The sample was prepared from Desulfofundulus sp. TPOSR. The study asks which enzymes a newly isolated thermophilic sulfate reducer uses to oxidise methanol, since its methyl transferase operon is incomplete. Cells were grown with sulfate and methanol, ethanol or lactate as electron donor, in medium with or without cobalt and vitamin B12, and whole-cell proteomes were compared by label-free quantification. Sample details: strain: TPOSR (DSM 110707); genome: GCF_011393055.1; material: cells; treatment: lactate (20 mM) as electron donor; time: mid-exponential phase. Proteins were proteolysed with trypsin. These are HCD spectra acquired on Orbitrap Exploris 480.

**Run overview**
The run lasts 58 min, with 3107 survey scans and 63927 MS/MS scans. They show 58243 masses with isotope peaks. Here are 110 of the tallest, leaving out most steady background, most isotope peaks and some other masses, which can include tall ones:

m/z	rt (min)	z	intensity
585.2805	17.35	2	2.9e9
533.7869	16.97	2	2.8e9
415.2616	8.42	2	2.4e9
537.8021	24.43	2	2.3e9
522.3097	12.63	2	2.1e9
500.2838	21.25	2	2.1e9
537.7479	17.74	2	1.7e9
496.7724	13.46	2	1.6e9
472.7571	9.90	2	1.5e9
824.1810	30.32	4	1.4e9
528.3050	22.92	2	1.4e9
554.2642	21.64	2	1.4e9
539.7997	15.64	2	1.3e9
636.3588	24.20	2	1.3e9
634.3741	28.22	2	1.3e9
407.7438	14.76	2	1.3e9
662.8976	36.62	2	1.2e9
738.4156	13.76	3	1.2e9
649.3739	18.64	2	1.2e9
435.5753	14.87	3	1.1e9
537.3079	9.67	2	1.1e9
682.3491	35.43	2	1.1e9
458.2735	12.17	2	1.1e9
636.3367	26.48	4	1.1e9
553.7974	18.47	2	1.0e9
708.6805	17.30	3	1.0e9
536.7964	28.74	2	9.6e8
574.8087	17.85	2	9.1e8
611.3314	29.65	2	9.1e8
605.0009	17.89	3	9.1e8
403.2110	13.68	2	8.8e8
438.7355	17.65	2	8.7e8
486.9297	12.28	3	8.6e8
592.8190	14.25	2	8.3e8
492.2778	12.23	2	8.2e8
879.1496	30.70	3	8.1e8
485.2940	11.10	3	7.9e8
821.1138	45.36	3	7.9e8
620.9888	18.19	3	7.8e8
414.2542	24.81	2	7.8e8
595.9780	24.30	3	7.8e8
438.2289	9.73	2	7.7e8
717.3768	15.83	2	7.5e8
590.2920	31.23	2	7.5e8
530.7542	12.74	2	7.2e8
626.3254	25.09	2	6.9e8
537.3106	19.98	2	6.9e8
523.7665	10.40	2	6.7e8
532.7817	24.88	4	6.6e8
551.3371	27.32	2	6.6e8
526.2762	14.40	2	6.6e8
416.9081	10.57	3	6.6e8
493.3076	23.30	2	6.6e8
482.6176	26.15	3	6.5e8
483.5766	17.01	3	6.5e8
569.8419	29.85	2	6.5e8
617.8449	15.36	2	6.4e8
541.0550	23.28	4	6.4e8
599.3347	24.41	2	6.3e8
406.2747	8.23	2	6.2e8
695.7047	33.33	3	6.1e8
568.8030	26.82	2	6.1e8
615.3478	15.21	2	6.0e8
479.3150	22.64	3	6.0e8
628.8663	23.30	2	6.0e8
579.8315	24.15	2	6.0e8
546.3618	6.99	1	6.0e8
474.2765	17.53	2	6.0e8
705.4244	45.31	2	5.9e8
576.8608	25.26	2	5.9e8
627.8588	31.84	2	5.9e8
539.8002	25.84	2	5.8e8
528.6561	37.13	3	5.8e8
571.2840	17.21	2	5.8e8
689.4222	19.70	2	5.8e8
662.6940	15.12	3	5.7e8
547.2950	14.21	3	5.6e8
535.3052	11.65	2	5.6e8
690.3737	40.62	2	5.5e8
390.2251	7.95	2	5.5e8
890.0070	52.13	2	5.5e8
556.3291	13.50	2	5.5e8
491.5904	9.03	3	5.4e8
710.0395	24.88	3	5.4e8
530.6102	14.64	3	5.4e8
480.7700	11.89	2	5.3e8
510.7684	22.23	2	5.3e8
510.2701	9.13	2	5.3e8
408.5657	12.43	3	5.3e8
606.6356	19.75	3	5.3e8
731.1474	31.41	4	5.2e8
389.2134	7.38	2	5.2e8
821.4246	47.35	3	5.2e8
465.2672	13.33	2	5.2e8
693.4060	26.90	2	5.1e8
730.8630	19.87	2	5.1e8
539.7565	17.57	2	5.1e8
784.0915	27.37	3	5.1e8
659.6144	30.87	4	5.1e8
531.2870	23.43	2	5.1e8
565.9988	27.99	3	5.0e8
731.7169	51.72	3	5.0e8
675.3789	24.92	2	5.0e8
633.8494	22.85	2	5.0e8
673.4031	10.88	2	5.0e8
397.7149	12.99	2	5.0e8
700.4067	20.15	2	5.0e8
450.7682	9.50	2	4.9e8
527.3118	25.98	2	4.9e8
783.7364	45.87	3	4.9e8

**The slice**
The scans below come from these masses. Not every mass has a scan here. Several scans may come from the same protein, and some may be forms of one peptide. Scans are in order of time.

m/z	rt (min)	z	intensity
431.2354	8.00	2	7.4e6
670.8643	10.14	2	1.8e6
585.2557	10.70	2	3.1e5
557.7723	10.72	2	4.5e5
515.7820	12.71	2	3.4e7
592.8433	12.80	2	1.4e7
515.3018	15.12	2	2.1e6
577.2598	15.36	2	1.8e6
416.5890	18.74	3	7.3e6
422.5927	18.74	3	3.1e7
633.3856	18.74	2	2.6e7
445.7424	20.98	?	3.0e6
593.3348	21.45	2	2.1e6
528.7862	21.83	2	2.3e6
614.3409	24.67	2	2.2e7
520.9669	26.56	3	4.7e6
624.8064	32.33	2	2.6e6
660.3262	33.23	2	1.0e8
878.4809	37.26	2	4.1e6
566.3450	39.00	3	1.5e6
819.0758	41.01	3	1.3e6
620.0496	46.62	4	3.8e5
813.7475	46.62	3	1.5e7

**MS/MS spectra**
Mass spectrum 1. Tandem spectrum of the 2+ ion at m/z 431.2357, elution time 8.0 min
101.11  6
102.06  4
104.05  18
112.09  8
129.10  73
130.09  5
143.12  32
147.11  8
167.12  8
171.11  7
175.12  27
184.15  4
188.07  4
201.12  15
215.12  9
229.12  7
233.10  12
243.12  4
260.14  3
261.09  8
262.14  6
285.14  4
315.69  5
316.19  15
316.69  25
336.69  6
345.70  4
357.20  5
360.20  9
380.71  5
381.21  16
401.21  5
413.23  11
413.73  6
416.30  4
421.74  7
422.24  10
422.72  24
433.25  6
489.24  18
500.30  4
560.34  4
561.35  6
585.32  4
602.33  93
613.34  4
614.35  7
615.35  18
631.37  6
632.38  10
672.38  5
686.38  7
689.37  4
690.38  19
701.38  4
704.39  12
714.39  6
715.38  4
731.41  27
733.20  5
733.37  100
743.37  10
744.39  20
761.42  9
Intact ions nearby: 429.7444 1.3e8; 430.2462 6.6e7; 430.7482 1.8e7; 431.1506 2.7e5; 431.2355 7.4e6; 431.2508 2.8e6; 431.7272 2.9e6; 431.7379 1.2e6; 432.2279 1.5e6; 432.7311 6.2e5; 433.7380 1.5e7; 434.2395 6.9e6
Annotated peaks: y6 733.37 | y5 602.33 | y1 175.12 | parent-NH3(2+) 422.72 | y4 489.24 | imm(M) 104.05 | y3 360.20 | imm(R-NH3) 112.09 | a1 101.11 | imm(E) 102.06 | b2-NH3 243.12 | b2 260.14
Top candidate: KMLENAR
Certainty: confident, 99%

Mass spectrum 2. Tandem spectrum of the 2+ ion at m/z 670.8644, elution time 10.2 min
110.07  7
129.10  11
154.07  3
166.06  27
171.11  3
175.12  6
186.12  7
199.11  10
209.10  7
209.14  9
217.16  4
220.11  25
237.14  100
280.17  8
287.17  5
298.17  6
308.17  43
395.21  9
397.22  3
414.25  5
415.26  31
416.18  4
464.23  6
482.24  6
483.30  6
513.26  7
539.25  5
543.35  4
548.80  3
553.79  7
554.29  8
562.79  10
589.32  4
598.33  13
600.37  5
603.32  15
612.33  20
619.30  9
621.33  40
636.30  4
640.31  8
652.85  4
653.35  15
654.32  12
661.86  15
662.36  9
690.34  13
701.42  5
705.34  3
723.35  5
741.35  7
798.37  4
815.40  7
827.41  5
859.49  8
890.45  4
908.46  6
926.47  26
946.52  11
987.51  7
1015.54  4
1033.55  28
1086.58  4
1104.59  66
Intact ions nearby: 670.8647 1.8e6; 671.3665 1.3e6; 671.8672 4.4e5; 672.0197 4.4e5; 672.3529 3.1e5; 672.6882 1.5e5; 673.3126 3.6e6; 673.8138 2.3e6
Annotated peaks: b2 237.14 | y12 1104.59 | b3 308.17 | y13(2+) 621.33 | y4 415.26 | y11 1033.55 | b10 926.47 | b13(2+) 612.33 | parent-H2O(2+) 661.86 | b13-H2O(2+) 603.32 | y10 946.52 | internal PT 199.11 | b12(2+) 562.79 | a2 209.14 | b4 395.21 | parent-NH3(2+) 662.36 | y9 859.49 | internal PTV-H2O 280.17 | b12-H2O(2+) iso1 554.29 | b7 640.31 | internal HA 209.10 | imm(H) 110.07 | b8 741.35 | b12-H2O(2+) 553.79 | internal GK 186.12 | b5-H2O 464.23 | b5 482.24 | internal PTV 298.17 | b10-H2O 908.46 | internal TGK 287.17 | b8-H2O 723.35 | y7 701.42 | y6 600.37 | b6 539.25 | y11-H2O 1015.54 | b9 798.37 | y12-H2O 1086.58 | y5 543.35 | y2 217.16 | internal PT-CO 171.11
Top candidate: VHASSGTTGKPTVV
Certainty: confident, 99%

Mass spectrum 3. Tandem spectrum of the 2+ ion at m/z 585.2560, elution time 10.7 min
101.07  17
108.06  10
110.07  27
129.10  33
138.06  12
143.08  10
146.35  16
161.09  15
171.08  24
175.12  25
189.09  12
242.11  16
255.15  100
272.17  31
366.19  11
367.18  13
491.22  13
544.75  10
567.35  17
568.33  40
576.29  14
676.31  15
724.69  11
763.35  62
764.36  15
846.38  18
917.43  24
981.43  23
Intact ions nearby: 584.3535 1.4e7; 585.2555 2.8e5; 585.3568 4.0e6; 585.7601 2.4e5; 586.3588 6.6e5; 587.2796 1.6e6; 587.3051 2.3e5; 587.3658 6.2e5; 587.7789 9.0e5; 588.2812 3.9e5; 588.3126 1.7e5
Annotated peaks: y6 763.35 | y1 175.12 | b2-H2O 171.08 | y8-CH4SO 917.43 | y8 981.43 | b3-H2O 242.11 | y5 676.31 | a2 161.09 | y8(2+) 491.22 | b2 189.09
Top candidate: STAM(ox)SSNWNR
Certainty: probable, 90%

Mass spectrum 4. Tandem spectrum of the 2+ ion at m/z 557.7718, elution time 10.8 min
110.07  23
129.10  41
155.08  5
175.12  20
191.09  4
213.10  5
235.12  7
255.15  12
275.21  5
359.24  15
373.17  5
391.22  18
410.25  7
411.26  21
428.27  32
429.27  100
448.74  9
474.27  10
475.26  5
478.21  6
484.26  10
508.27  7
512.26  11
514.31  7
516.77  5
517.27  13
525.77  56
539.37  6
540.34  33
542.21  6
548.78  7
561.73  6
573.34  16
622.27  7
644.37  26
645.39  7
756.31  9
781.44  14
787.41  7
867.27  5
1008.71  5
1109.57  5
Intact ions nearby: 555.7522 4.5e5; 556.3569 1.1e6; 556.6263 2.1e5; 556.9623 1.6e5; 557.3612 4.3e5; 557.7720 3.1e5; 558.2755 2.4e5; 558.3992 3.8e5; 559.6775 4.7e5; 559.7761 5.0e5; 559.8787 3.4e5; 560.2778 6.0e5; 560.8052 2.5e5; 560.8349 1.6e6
Annotated peaks: parent-CH4SO(2+) 525.77 | y6 644.37 | imm(H) 110.07 | y1 175.12 | y7(2+) 391.22 | y5 573.34 | y3 359.24 | y7 781.44 | y4 474.27 | y9(2+) 484.26 | b7 756.31 | y8(2+) 448.74 | b5 542.21 | b5-CH4SO 478.21 | b2-CH4SO 155.08 | a2 191.09
Top candidate: M(ox)ADHAVDIAR
Certainty: confident, 99%

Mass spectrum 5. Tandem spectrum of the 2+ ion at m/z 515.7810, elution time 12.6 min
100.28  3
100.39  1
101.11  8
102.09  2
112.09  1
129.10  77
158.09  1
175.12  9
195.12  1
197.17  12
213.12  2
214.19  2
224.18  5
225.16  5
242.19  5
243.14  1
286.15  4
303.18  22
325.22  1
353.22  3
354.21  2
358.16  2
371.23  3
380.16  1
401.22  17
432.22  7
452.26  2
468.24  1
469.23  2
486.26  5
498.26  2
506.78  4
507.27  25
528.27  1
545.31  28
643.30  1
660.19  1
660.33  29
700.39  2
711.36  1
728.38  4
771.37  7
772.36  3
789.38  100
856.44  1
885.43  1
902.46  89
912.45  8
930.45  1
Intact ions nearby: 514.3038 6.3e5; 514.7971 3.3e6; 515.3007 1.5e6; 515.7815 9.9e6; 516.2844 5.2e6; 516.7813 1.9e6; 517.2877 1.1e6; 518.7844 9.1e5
Annotated peaks: y6 789.38 | y7 902.46 | y5 660.33 | y4 545.31 | parent-NH3(2+) 507.27 | y2 303.18 | y1 175.12 | a1 101.11 | y6-H2O 771.37 | y3 432.22 | b2 242.19 | b4 486.26 | b2-NH3 225.16 | b2-H2O 224.18 | b6 728.38 | y2-NH3 286.15 | parent-H2O(2+) 506.78 | b3-H2O 353.22 | b3 371.23 | a2 214.19 | b4-NH3 469.23 | a6 700.39 | y7-NH3 885.43 | imm(R-NH3) 112.09 | internal LE 243.14 | b7 856.44 | y1-NH3 158.09 | y5-NH3 643.30 | b6-NH3 711.36
Top candidate: KLEDLEQR
Certainty: confident, 99%

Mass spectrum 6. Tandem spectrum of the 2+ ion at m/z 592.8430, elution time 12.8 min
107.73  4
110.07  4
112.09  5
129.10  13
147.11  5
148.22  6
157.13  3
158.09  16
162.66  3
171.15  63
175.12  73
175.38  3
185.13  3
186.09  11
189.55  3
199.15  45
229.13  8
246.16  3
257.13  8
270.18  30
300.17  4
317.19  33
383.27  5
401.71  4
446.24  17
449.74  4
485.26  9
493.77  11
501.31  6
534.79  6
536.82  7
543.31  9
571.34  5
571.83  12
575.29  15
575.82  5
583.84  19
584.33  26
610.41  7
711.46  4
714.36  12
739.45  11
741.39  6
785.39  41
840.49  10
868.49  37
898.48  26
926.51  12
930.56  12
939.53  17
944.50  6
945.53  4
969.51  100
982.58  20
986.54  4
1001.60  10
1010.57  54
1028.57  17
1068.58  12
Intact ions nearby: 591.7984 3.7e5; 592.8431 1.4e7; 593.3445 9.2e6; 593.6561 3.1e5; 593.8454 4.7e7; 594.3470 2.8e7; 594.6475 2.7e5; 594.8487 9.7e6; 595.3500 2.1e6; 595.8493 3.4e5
Annotated peaks: y9-NH3 969.51 | y1 175.12 | a2 171.15 | b10 1010.57 | b2 199.15 | y7-NH3 785.39 | b8 868.49 | y3 317.19 | b3 270.18 | y8-NH3 898.48 | parent-NH3(2+) 584.33 | a10 982.58 | parent-H2O(2+) 583.84 | y4 446.24 | b9 939.53 | y1-NH3 158.09 | y5 575.29 | y6-NH3 714.36 | y10-NH3 1068.58 | b7 739.45 | y9(2+) 493.77 | a8 840.49 | y10(2+) 543.31 | y9-NH3(2+) 485.26 | y2-NH3 229.13 | b6 610.41 | y10-NH3(2+) 534.79 | b4 383.27 | imm(R-NH3) 112.09 | y8-NH3(2+) 449.74 | y3-NH3 300.17 | y9 986.54 | y7(2+) 401.71 | y2 246.16 | internal AL-CO 157.13 | internal AL 185.13
Top candidate: VVALAREEAAR
Certainty: confident, 99%

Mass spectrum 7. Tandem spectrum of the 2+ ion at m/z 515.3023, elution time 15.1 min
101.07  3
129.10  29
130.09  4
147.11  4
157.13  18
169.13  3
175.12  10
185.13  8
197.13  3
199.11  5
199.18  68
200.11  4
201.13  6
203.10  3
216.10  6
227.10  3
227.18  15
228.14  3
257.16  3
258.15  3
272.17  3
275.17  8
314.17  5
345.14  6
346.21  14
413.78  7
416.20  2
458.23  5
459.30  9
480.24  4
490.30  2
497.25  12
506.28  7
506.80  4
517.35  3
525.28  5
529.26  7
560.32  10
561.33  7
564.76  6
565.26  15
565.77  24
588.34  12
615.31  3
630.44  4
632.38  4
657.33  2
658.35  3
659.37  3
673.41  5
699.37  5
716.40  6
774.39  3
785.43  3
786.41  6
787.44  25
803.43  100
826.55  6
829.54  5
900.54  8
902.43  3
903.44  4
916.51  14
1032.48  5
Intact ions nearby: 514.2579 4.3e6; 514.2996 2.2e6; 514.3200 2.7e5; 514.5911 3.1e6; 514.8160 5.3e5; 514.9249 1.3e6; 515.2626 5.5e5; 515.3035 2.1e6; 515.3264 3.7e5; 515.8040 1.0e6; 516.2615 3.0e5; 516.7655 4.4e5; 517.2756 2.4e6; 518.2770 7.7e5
Annotated peaks: y7 803.43 | a2 199.18 | y1-H2O 129.10 | internal LA-CO 157.13 | b2 227.18 | y8 916.51 | y3 346.21 | y5 588.34 | y4 459.30 | internal LA 185.13 | y2 275.17 | y7-NH3 786.41 | internal SQ 216.10 | internal IS 201.13 | internal SQE 345.14 | y6 716.40 | internal ISQE 458.23 | y6-NH3 699.37 | internal ELA 314.17 | y1 147.11 | y1-NH3 130.09 | internal AQ 200.11 | y2-NH3 258.15 | y2-H2O 257.16 | imm(Q) 101.07
Top candidate: IISQELAQK
Certainty: confident, 99%

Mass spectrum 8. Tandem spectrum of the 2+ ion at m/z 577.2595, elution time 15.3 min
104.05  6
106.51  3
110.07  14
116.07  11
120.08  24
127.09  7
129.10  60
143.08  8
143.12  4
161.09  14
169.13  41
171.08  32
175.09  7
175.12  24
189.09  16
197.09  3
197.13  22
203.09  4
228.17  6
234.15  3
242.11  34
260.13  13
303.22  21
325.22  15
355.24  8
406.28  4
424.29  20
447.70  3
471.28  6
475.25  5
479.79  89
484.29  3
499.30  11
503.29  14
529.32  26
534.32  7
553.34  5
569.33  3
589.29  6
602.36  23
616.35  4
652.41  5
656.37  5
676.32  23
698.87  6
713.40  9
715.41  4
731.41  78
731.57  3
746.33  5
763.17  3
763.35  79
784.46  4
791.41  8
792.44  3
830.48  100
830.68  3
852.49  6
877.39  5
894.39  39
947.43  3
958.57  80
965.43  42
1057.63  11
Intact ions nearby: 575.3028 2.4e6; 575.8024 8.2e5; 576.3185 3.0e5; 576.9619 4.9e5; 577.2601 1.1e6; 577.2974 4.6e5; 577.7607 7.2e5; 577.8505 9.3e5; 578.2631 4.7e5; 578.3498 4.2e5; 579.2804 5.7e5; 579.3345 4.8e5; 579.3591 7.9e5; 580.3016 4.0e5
Relative to scan 3, the neutral mass is about 15.99 Da lighter. Recurring here: scan 3's b2, y1, y5 and y6. Shifted by that mass: that scan's y8 to 965.43.
Annotated peaks: y6 763.35 | y8 965.43 | y7 894.39 | b3-H2O 242.11 | b2-H2O 171.08 | y1 175.12 | y5 676.32 | b2 189.09 | a2 161.09 | b3 260.13 | y4 589.29 | imm(M) 104.05 | y3 475.25 | y7(2+) 447.70
Top candidate: STAMSSNWNR
Certainty: confident, 99%

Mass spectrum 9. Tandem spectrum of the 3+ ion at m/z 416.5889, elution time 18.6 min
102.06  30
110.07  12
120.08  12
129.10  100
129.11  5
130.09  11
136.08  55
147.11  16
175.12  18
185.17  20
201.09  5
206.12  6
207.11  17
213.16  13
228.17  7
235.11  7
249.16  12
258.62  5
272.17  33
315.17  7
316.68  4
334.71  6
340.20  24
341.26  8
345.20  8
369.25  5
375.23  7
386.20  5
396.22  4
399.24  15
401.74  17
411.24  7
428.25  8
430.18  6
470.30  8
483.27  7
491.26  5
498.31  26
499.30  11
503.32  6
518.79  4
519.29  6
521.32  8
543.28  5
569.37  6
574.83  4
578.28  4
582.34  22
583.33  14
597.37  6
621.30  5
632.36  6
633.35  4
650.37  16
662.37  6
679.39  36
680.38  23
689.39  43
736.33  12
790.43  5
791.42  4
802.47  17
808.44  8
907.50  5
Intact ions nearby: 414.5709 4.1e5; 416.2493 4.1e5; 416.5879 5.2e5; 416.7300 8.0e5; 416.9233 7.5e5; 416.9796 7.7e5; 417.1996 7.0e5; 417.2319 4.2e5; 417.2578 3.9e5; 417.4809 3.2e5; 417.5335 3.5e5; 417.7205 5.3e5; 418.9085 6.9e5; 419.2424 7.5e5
Annotated peaks: y6 679.39 | y2 272.17 | imm(E) 102.06 | y6(2+) 340.20 | y5 582.34 | y1 175.12 | y7 808.44 | internal KLVE 470.30 | b3 341.26 | b2 228.17 | b5 569.37 | y6-NH3 662.37 | y8 907.50 | y7-H2O 790.43 | imm(R) 129.11
Top candidate: VKLVEPNT(-h2o)IPR
Certainty: probable, 85%

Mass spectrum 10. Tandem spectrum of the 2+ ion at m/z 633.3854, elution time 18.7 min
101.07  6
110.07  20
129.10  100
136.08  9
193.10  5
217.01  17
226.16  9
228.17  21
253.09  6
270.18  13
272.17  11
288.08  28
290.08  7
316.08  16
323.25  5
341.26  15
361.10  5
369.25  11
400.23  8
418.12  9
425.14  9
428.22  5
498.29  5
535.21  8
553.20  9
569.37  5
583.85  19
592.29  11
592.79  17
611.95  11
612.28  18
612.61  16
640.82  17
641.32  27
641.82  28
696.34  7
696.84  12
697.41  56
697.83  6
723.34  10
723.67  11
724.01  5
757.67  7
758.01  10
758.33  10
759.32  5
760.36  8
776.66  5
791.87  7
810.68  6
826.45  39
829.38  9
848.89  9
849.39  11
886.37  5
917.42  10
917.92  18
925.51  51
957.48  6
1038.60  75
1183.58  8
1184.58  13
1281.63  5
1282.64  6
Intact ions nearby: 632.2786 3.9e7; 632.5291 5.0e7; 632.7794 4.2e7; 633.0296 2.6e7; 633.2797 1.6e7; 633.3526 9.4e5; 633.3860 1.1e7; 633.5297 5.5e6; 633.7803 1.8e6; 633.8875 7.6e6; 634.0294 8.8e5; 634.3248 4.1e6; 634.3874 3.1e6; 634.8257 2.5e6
Compared with scan 9, the neutral mass is about 18.01 Da heavier. Recurring here: that scan's b2, b3, b5 and y2. Moved by the same mass: that scan's y6 to 697.41, y7 to 826.45, y8 to 925.51.
Annotated peaks: y9 1038.60 | y6 697.41 | y8 925.51 | y7 826.45 | b2 228.17 | y10(2+) 583.85 | b3 341.26 | y2 272.17 | b3-H2O 323.25 | b5 569.37
Top candidate: VKLVEPNTIPR
Certainty: confident, 99%

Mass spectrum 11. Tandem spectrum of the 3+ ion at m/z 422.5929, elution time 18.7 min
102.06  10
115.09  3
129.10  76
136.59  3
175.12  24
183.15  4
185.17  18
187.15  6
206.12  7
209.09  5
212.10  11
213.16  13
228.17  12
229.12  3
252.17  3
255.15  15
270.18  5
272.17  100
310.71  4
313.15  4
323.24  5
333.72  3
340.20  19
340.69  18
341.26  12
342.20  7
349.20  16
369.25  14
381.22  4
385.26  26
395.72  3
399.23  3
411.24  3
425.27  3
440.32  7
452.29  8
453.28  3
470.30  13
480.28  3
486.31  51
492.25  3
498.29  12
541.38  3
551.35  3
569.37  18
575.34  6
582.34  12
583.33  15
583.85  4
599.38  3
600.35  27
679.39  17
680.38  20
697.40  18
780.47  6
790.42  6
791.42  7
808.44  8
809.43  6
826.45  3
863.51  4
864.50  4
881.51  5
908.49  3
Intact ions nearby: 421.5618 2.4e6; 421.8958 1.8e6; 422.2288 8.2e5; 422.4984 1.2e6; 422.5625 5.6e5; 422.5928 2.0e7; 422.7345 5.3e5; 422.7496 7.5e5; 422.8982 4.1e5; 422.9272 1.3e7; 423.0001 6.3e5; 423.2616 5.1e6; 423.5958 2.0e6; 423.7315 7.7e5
The same neutral mass as scan 10, in a different charge state and at about the same time. The peaks in common include that scan's b2, b3, b5, y2, y6, y7 and y10(2+).
Annotated peaks: y2 272.17 | y4 486.31 | y5 600.35 | y3 385.26 | y1 175.12 | y6-NH3 680.38 | y6-H2O(2+) 340.20 | y6 697.40 | y6-NH3(2+) 340.69 | internal LV-CO 185.17 | b5 569.37 | y6-H2O 679.39 | y6(2+) 349.20 | y5-NH3 583.33 | y2-NH3 255.15 | internal LV 213.16 | internal KLVE 470.30 | b2 228.17 | y5-H2O 582.34 | b3 341.26 | internal PN 212.10 | imm(E) 102.06 | y7-H2O 808.44 | b4 440.32 | internal LVE 342.20 | y7-NH3 809.43 | y10-NH3(2+) 575.34 | b7 780.47 | b8 881.51 | b3-H2O 323.24 | b8-H2O 863.51 | internal PNT 313.15 | y10(2+) 583.85 | y2(2+) 136.59 | y7 826.45 | internal VE 229.12 | a5 541.38 | b6(2+) 333.72 | b5-H2O 551.35 | y8-NH3 908.49
Top candidate: VKLVEPNTIPR
Certainty: confident, 99%

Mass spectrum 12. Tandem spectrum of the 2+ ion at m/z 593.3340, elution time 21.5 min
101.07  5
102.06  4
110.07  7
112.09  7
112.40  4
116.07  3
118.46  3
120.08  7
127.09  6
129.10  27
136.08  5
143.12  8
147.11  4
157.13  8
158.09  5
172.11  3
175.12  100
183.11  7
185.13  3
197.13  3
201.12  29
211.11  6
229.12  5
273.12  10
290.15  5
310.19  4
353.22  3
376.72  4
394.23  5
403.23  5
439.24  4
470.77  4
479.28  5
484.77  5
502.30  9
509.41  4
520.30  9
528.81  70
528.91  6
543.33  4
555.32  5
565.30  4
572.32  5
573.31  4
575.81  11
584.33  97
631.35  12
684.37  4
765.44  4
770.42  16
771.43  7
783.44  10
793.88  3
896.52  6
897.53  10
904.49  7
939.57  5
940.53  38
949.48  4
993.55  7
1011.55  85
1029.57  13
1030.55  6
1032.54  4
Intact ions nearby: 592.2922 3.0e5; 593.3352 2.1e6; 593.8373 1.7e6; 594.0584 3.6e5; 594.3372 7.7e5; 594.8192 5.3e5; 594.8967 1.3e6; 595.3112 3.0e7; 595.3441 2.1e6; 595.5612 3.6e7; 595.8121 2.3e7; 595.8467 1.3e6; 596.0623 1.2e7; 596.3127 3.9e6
Annotated peaks: y1 175.12 | parent-H2O(2+) 584.33 | b9 1011.55 | y9(2+) 528.81 | y8-NH3 940.53 | a2 201.12 | y6-NH3 770.42 | y2-NH3 273.12 | b7 783.44 | y4 502.30 | y9-NH3(2+) 520.30 | imm(R-NH3) 112.09 | b9-H2O 993.55 | b2-H2O 211.11 | b8 896.52 | y2 290.15 | y6(2+) 394.23 | y3 403.23 | y1-NH3 158.09 | y8(2+) 479.28 | b2 229.12 | b7-H2O 765.44 | a1 102.06 | y8-NH3(2+) 470.77 | b6 684.37
Top candidate: EVGLREVIDR
Certainty: confident, 99%

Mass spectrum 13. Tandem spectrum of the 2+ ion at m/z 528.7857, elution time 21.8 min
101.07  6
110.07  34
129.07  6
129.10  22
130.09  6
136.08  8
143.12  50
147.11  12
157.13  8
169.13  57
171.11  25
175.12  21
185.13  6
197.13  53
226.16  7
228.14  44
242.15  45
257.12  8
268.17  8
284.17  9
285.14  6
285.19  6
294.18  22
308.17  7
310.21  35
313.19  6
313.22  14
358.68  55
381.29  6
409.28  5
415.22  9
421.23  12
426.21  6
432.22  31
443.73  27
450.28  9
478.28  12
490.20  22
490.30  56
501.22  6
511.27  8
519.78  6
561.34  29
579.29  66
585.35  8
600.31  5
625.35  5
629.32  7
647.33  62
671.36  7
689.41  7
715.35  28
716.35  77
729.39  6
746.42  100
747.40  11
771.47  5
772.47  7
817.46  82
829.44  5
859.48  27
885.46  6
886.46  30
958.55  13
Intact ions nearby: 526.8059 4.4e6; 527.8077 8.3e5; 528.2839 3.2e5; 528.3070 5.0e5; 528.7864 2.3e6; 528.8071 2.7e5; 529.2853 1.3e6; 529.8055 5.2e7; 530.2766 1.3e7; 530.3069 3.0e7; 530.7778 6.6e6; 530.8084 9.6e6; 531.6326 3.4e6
Annotated peaks: y6 716.35 | y5 579.29 | y6(2+) 358.68 | a2 143.12 | b3 228.14 | imm(H) 110.07 | y4 432.22 | y8 886.46 | y8(2+) 443.73 | b2 171.11 | y1 175.12 | b5 478.28 | a5 450.28 | y7(2+) 415.22 | internal GLH 308.17 | parent-H2O(2+) 519.78 | b6 625.35 | y7 829.44
Top candidate: GLGLHFGAER
Certainty: confident, 99%

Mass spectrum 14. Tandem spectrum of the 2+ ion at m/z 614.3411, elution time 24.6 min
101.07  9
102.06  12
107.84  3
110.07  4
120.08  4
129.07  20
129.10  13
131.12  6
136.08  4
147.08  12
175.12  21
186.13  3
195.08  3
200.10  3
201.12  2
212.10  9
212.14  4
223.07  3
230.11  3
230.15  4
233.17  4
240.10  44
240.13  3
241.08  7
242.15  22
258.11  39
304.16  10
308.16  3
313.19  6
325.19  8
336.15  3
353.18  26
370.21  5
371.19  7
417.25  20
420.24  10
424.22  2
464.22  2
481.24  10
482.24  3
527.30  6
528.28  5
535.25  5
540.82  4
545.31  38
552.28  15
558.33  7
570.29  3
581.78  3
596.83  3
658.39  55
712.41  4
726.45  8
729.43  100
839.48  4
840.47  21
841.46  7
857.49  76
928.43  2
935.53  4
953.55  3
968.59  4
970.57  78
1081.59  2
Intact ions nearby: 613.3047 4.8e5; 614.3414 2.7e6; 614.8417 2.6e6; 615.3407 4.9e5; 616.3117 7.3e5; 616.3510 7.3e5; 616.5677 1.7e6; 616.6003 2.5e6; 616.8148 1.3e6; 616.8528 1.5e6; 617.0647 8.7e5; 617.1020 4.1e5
Annotated peaks: y6 729.43 | y8 970.57 | y7 857.49 | y5 658.39 | b2-H2O 240.10 | b2 258.11 | y4 545.31 | b3-H2O 353.18 | internal QL 242.15 | y7-NH3 840.47 | y1 175.12 | y3 417.25 | b5-H2O 552.28 | a1 102.06 | y2 304.16 | b4-H2O 481.24 | y7-H2O(2+) 420.24 | imm(Q) 101.07 | b2-NH3 241.08 | b3 371.19 | internal LQA 313.19 | y4-H2O 527.30 | internal QLQ 370.21 | y4-NH3 528.28 | y9-H2O(2+) 540.82 | y6-NH3 712.41 | y7-H2O 839.48 | internal QA 200.10 | a2 230.11 | b5 570.29 | y8-NH3 953.55
Top candidate: EQLQALQLER
Certainty: confident, 99%

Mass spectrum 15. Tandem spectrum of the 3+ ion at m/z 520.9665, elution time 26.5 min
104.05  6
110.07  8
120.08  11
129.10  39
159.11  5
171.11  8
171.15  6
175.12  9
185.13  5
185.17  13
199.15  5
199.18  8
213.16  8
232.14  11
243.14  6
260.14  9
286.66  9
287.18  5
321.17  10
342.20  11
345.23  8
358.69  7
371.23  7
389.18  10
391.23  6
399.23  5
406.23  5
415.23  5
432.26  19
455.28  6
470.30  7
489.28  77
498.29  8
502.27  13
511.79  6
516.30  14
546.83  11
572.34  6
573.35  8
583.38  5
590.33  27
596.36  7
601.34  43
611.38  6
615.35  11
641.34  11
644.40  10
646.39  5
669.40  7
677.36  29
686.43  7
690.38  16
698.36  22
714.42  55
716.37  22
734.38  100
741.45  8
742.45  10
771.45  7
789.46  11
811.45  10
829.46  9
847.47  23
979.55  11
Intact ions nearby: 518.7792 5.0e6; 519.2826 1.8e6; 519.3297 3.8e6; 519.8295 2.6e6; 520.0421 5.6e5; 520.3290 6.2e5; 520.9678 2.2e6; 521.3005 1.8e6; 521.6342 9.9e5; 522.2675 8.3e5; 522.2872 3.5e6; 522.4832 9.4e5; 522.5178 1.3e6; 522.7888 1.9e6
Annotated peaks: y8 734.38 | y5 489.28 | b6 714.42 | b5 601.34 | y7 677.36 | y6 590.33 | y9 847.47 | y8-H2O 716.37 | y4 432.26 | y11(2+) 516.30 | y2 232.14 | y9-H2O 829.46 | y1 175.12 | y6-H2O(2+) 286.66 | a5 573.35 | y3 345.23 | internal LG 171.11 | internal ILGS 371.23 | internal K(me)E(me)IA 470.30 | y8-H2O(2+) 358.69 | a6 686.43 | imm(M) 104.05 | internal IA 185.13 | y4-NH3 415.23
Top candidate: MK(me)E(me)IAILGSTGSIGR
Certainty: likely, 70%

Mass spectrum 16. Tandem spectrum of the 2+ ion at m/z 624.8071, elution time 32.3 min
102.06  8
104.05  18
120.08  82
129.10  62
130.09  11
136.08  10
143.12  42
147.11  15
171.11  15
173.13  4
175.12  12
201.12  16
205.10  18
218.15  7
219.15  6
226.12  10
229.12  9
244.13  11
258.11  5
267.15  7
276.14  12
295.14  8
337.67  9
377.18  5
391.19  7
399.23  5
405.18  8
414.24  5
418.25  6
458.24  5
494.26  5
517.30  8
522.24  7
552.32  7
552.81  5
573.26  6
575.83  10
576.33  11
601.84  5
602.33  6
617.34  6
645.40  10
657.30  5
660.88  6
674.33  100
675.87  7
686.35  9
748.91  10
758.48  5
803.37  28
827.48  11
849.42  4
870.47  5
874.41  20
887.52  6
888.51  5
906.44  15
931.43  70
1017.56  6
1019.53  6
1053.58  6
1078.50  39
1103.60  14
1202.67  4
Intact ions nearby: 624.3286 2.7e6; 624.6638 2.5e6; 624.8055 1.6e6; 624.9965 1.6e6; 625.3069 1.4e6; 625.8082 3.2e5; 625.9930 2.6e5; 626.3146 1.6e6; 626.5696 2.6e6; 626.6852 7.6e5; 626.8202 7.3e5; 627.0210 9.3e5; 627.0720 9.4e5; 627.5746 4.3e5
Annotated peaks: y5 674.33 | imm(F) 120.08 | y8 931.43 | a2 143.12 | y9 1078.50 | y6 803.37 | y7 874.41 | internal FG 205.10 | b2 171.11 | internal FGA 276.14 | y1 175.12 | y5(2+) 337.67 | imm(E) 102.06 | internal FGAE 405.18 | y3 391.19 | y5-NH3 657.30 | internal GAE 258.11
Top candidate: GIFGAEPWSER
Certainty: confident, 99%

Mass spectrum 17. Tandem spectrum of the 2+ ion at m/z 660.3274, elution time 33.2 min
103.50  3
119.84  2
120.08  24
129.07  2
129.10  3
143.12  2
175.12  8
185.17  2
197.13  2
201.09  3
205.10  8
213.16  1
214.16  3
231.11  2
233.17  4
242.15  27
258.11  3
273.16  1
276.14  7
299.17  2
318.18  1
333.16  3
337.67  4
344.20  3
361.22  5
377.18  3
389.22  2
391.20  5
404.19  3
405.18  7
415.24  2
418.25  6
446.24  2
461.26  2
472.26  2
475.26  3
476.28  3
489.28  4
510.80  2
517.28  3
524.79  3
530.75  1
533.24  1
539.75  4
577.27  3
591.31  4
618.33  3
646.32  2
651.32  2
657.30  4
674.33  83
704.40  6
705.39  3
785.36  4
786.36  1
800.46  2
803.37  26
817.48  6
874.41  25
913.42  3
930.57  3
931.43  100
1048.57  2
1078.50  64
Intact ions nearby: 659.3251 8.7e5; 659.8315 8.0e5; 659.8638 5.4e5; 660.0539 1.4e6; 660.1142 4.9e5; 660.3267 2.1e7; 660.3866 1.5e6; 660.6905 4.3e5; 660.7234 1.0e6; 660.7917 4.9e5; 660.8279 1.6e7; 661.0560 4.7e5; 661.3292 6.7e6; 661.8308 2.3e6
Compared with scan 16, the neutral mass is about 71.04 Da heavier. The peaks in common include scan 16's y1, y3, y5, y6, y7, y8 and y9. Shifted by that mass: that scan's b2 to 242.15 (b3 here).
Annotated peaks: y8 931.43 | y5 674.33 | y9 1078.50 | b3 242.15 | y6 803.37 | y7 874.41 | imm(F) 120.08 | internal FG 205.10 | y1 175.12 | internal FGA 276.14 | internal FGAE 405.18 | a5 418.25 | a4 361.22 | y3 391.20 | y9(2+) 539.75 | y5-NH3 657.30 | a6 489.28 | y6-H2O 785.36 | a3 214.16 | y4 577.27 | b6 517.28 | y8-H2O 913.42 | internal GAE 258.11 | a7 618.33 | internal AE 201.09 | b2 129.07 | b4 389.22 | parent-H2O(2+) 651.32 | b5 446.24 | b7 646.32 | internal GIF 318.18 | y9-H2O(2+) 530.75
Top candidate: AGIFGAEPWSER
Certainty: confident, 99%
Another precursor seems to contribute: LVEHKQDVVILLDSITR (3+), giving b2 213.16 | y4 476.28 | y5 591.31 | y6 704.40 | y7 817.48 | y8 930.57

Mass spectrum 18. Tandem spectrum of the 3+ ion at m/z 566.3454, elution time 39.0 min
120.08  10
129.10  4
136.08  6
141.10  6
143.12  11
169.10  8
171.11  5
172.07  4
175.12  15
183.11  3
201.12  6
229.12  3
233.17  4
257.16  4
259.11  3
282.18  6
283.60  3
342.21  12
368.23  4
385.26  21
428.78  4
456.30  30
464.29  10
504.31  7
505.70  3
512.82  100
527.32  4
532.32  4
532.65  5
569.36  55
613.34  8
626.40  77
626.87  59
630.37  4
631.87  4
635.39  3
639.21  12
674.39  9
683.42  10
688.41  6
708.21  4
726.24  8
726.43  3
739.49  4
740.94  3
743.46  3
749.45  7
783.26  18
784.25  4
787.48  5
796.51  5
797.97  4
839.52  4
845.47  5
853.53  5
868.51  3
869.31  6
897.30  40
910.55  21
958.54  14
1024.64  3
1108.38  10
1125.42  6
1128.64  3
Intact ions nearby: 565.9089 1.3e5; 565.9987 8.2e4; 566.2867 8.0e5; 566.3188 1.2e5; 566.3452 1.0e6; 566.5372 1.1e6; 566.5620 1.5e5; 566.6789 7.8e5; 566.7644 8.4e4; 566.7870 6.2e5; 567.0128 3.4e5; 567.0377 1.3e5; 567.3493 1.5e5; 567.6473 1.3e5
Annotated peaks: y6 626.40 | y4 456.30 | y10 910.55 | y3 385.26 | y1 175.12 | b10 958.54 | imm(F) 120.08 | b6 674.39 | b2-NH3 169.10 | internal LAP 282.18 | b7 787.48 | y8 796.51 | y9 853.53 | y3-NH3 368.23 | b5 527.32 | y7 739.49 | internal GGG 172.07 | b12 1128.64
Top candidate: GKDLLFIGGGIGLAPLR
Certainty: confident, 99%

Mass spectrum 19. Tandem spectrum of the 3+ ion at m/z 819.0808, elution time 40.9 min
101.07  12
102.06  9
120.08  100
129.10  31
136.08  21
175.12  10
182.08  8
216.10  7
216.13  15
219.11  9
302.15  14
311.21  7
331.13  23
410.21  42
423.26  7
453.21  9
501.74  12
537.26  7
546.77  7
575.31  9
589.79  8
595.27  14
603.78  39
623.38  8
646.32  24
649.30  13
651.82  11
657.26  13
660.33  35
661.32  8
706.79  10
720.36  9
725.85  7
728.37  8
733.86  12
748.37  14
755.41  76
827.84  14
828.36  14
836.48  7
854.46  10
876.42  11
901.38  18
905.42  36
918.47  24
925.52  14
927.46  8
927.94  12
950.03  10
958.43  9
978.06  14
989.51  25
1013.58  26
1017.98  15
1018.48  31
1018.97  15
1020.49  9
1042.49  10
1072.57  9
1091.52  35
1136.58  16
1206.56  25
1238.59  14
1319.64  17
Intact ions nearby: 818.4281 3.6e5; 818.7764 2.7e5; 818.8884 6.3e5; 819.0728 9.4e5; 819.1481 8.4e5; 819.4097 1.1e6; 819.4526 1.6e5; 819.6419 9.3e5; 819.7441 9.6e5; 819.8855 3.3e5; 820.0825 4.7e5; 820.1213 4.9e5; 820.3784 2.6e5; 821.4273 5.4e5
Annotated peaks: imm(F) 120.08 | y7-CH4SO 755.41 | y7(2+) 410.21 | b10(2+) 603.78 | b7 905.42 | b11(2+) 660.33 | b19(2+) 1091.52 | y9 989.51 | b10 1206.56 | y8 918.47 | imm(Y) 136.08 | b11 1319.64 | y10 1136.58 | internal PFG 302.15 | b10-NH3(2+) 595.27 | b8(2+) 501.74 | b12(2+) 733.86 | a1 101.07 | b11-NH3(2+) 651.82 | y1 175.12 | b7(2+) 453.21 | internal FA 219.11 | a2 216.10
Top candidate: QDLRDNYPFGLFAVPM(ox)SDVVR
Certainty: confident, 99%
Another precursor seems to contribute: AYREEVQSGAFPGPEHGFDMSEEVLSKLY (4+), giving y1 182.08 | y3 423.26 | y5 623.38 | b5 649.30 | b6 748.37 | b7 876.42 | b11 1238.59

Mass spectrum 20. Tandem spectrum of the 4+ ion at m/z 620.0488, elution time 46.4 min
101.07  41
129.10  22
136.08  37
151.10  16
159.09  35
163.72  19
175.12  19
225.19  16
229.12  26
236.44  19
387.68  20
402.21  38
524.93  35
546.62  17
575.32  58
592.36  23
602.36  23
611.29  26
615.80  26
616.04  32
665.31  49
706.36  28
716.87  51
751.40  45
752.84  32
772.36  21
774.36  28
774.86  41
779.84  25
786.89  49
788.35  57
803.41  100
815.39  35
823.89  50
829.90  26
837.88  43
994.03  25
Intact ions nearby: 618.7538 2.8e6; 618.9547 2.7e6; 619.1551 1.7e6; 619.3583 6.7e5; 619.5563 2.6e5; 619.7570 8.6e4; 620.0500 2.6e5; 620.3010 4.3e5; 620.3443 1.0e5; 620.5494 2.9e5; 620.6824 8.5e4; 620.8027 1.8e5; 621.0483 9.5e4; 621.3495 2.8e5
Annotated peaks: y7 803.41 | y5 575.32 | b13(2+) 788.35 | b14(2+) 837.88 | a1 101.07 | y7(2+) 402.21 | imm(Y) 136.08 | b12(2+) 752.84 | y6 706.36 | parent-NH3(4+) 615.80 | b13-NH3(2+) 779.84 | y1 175.12
Top candidate: QDLRDNYPFGLFAVPMSDVVR with a calcium ion in place of two protons (+37.947 Da) (unlocalised)
Certainty: possible, 40%

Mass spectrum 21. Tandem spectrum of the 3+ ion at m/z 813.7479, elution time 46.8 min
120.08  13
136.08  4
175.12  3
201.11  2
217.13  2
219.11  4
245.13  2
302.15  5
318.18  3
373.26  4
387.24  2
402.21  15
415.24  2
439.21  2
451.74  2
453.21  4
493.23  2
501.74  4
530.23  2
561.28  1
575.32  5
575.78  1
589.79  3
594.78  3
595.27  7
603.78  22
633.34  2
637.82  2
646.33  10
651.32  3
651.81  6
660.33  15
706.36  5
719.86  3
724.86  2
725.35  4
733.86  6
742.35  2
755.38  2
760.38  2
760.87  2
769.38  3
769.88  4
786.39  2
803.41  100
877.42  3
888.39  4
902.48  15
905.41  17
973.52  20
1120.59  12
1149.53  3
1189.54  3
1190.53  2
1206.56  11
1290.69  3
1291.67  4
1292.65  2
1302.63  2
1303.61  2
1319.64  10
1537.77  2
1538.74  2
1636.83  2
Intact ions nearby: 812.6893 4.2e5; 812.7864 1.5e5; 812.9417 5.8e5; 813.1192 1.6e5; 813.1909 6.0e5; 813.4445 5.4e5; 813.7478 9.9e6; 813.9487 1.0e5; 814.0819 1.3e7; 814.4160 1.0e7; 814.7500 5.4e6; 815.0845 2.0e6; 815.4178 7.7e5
Relative to scan 19, this peptide measures about 16.00 Da lighter. Recurring here: scan 19's b7(2+), b8(2+), b10, b10(2+), b11, b11(2+), b12(2+) and y1. Moved by the same mass, divided by the ion's charge: scan 19's y7(2+) to 402.21, y8 to 902.48, y9 to 973.52, y10 to 1120.59.
Annotated peaks: y7 803.41 | b10(2+) 603.78 | y9 973.52 | b7 905.41 | y8 902.48 | b11(2+) 660.33 | y7(2+) 402.21 | imm(F) 120.08 | y10 1120.59 | b10 1206.56 | b11 1319.64 | b10-NH3(2+) 595.27 | b12(2+) 733.86 | b11-NH3(2+) 651.81 | internal PFG 302.15 | y5 575.32 | y6 706.36 | b8(2+) 501.74 | internal FA 219.11 | y3 373.26 | b7(2+) 453.21 | b13(2+) iso1 769.88 | b7-NH3 888.39 | b12-NH3(2+) 725.35 | imm(Y) 136.08 | b13(2+) 769.38 | b10-H2O(2+) 594.78 | b11-H2O(2+) 651.32 | a7 877.42 | b9 1149.53 | y12 1290.69 | internal FGL 318.18 | y1 175.12 | b10-NH3 1189.54 | internal PF-CO 217.13 | b13-H2O(2+) 760.38 | internal PFGL 415.24 | b14 1636.83 | b13-NH3(2+) 760.87 | y7-NH3 786.39 | internal PFGLFA 633.34 | b6 742.35 | b12-H2O(2+) 724.86 | internal PF 245.13 | y8(2+) 451.74 | b8-NH3(2+) 493.23 | internal PMSDV 530.23
Top candidate: QDLRDNYPFGLFAVPMSDVVR
Certainty: confident, 99%

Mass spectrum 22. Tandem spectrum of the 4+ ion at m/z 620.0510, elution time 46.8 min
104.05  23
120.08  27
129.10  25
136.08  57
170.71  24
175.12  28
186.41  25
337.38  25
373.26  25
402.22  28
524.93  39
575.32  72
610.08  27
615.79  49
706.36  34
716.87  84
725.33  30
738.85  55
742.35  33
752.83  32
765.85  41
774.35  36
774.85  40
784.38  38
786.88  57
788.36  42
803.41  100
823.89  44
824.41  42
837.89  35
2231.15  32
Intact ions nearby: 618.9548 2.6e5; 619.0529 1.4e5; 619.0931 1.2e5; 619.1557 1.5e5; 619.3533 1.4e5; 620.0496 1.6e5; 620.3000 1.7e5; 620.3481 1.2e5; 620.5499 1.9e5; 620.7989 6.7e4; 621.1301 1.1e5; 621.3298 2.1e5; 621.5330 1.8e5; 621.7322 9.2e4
Annotated peaks: -
Top candidate: unassigned

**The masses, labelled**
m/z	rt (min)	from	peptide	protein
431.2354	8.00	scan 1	KMLENAR	Transcriptional regulator, CarD family (A0A1M6G2L5)
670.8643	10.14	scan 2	VHASSGTTGKPTVV	Phenylacetate-coenzyme A ligase (A0A1M6KRF4)
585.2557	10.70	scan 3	STAM(ox)SSNWNR	Transcriptional regulator, CarD family (A0A1M6G2L5)
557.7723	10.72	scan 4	M(ox)ADHAVDIAR	Phosphate-specific transport system accessory protein PhoU (A0A1M6CFH1)
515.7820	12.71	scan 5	KLEDLEQR	Phenylacetate-coenzyme A ligase (A0A1M6KRF4)
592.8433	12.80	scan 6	VVALAREEAAR	a variant or close relative of dxr
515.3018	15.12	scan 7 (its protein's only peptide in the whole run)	IISQELAQK	Uncharacterized conserved protein YutE, UPF0331/DUF86 family (A0A1M6HFT2) (rests on one peptide)
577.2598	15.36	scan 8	STAMSSNWNR	Transcriptional regulator, CarD family (A0A1M6G2L5)
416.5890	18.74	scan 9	VKLVEPNT(-h2o)IPR	Phenylacetate-coenzyme A ligase (A0A1M6KRF4)
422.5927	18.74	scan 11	VKLVEPNTIPR	Phenylacetate-coenzyme A ligase (A0A1M6KRF4)
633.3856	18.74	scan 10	VKLVEPNTIPR	Phenylacetate-coenzyme A ligase (A0A1M6KRF4)
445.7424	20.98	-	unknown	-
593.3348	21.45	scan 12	EVGLREVIDR	Transcriptional regulator, CarD family (A0A1M6G2L5)
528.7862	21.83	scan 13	GLGLHFGAER	Phenylacetate-coenzyme A ligase (A0A1M6KRF4)
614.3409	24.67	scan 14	EQLQALQLER	a variant or close relative of Phenylacetate-coenzyme A ligase (A0A1M6KRF4)
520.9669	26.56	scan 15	MK(me)E(me)IAILGSTGSIGR (uncertain)	dxr, if the peptide is right
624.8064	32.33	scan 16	GIFGAEPWSER	Phenylacetate-coenzyme A ligase (A0A1M6KRF4)
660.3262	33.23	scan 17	AGIFGAEPWSER	Phenylacetate-coenzyme A ligase (A0A1M6KRF4)
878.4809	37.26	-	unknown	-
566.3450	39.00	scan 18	GKDLLFIGGGIGLAPLR	Hydrogenase (A0A6N7ITF9)
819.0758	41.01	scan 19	QDLRDNYPFGLFAVPM(ox)SDVVR	Phenylacetate-coenzyme A ligase (A0A1M6KRF4)
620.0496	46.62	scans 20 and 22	QDLRDNYPFGLFAVPMSDVVR with a calcium ion in place of two protons (+37.947 Da); the site is not settled (only a guess)	Phenylacetate-coenzyme A ligase (A0A1M6KRF4), if the peptide is right
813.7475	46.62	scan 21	QDLRDNYPFGLFAVPMSDVVR	Phenylacetate-coenzyme A ligase (A0A1M6KRF4)

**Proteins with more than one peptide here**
- Scans 1, 3, 8 and 12: 3 peptides of Transcriptional regulator, CarD family (SAMN02745219_01603, A0A1M6G2L5, Desulfofundulus thermosubterraneus). These scans cover residues 54-63, 77-86 and 125-131 of its 158 residues.
- Scans 2, 5, 9, 10, 11, 13, 14, 16, 17, 19 and 21: 8 peptides of Phenylacetate-coenzyme A ligase (SAMN02745219_02953, A0A1M6KRF4, Desulfofundulus thermosubterraneus) or of its close relatives. Scan 20 may belong here too.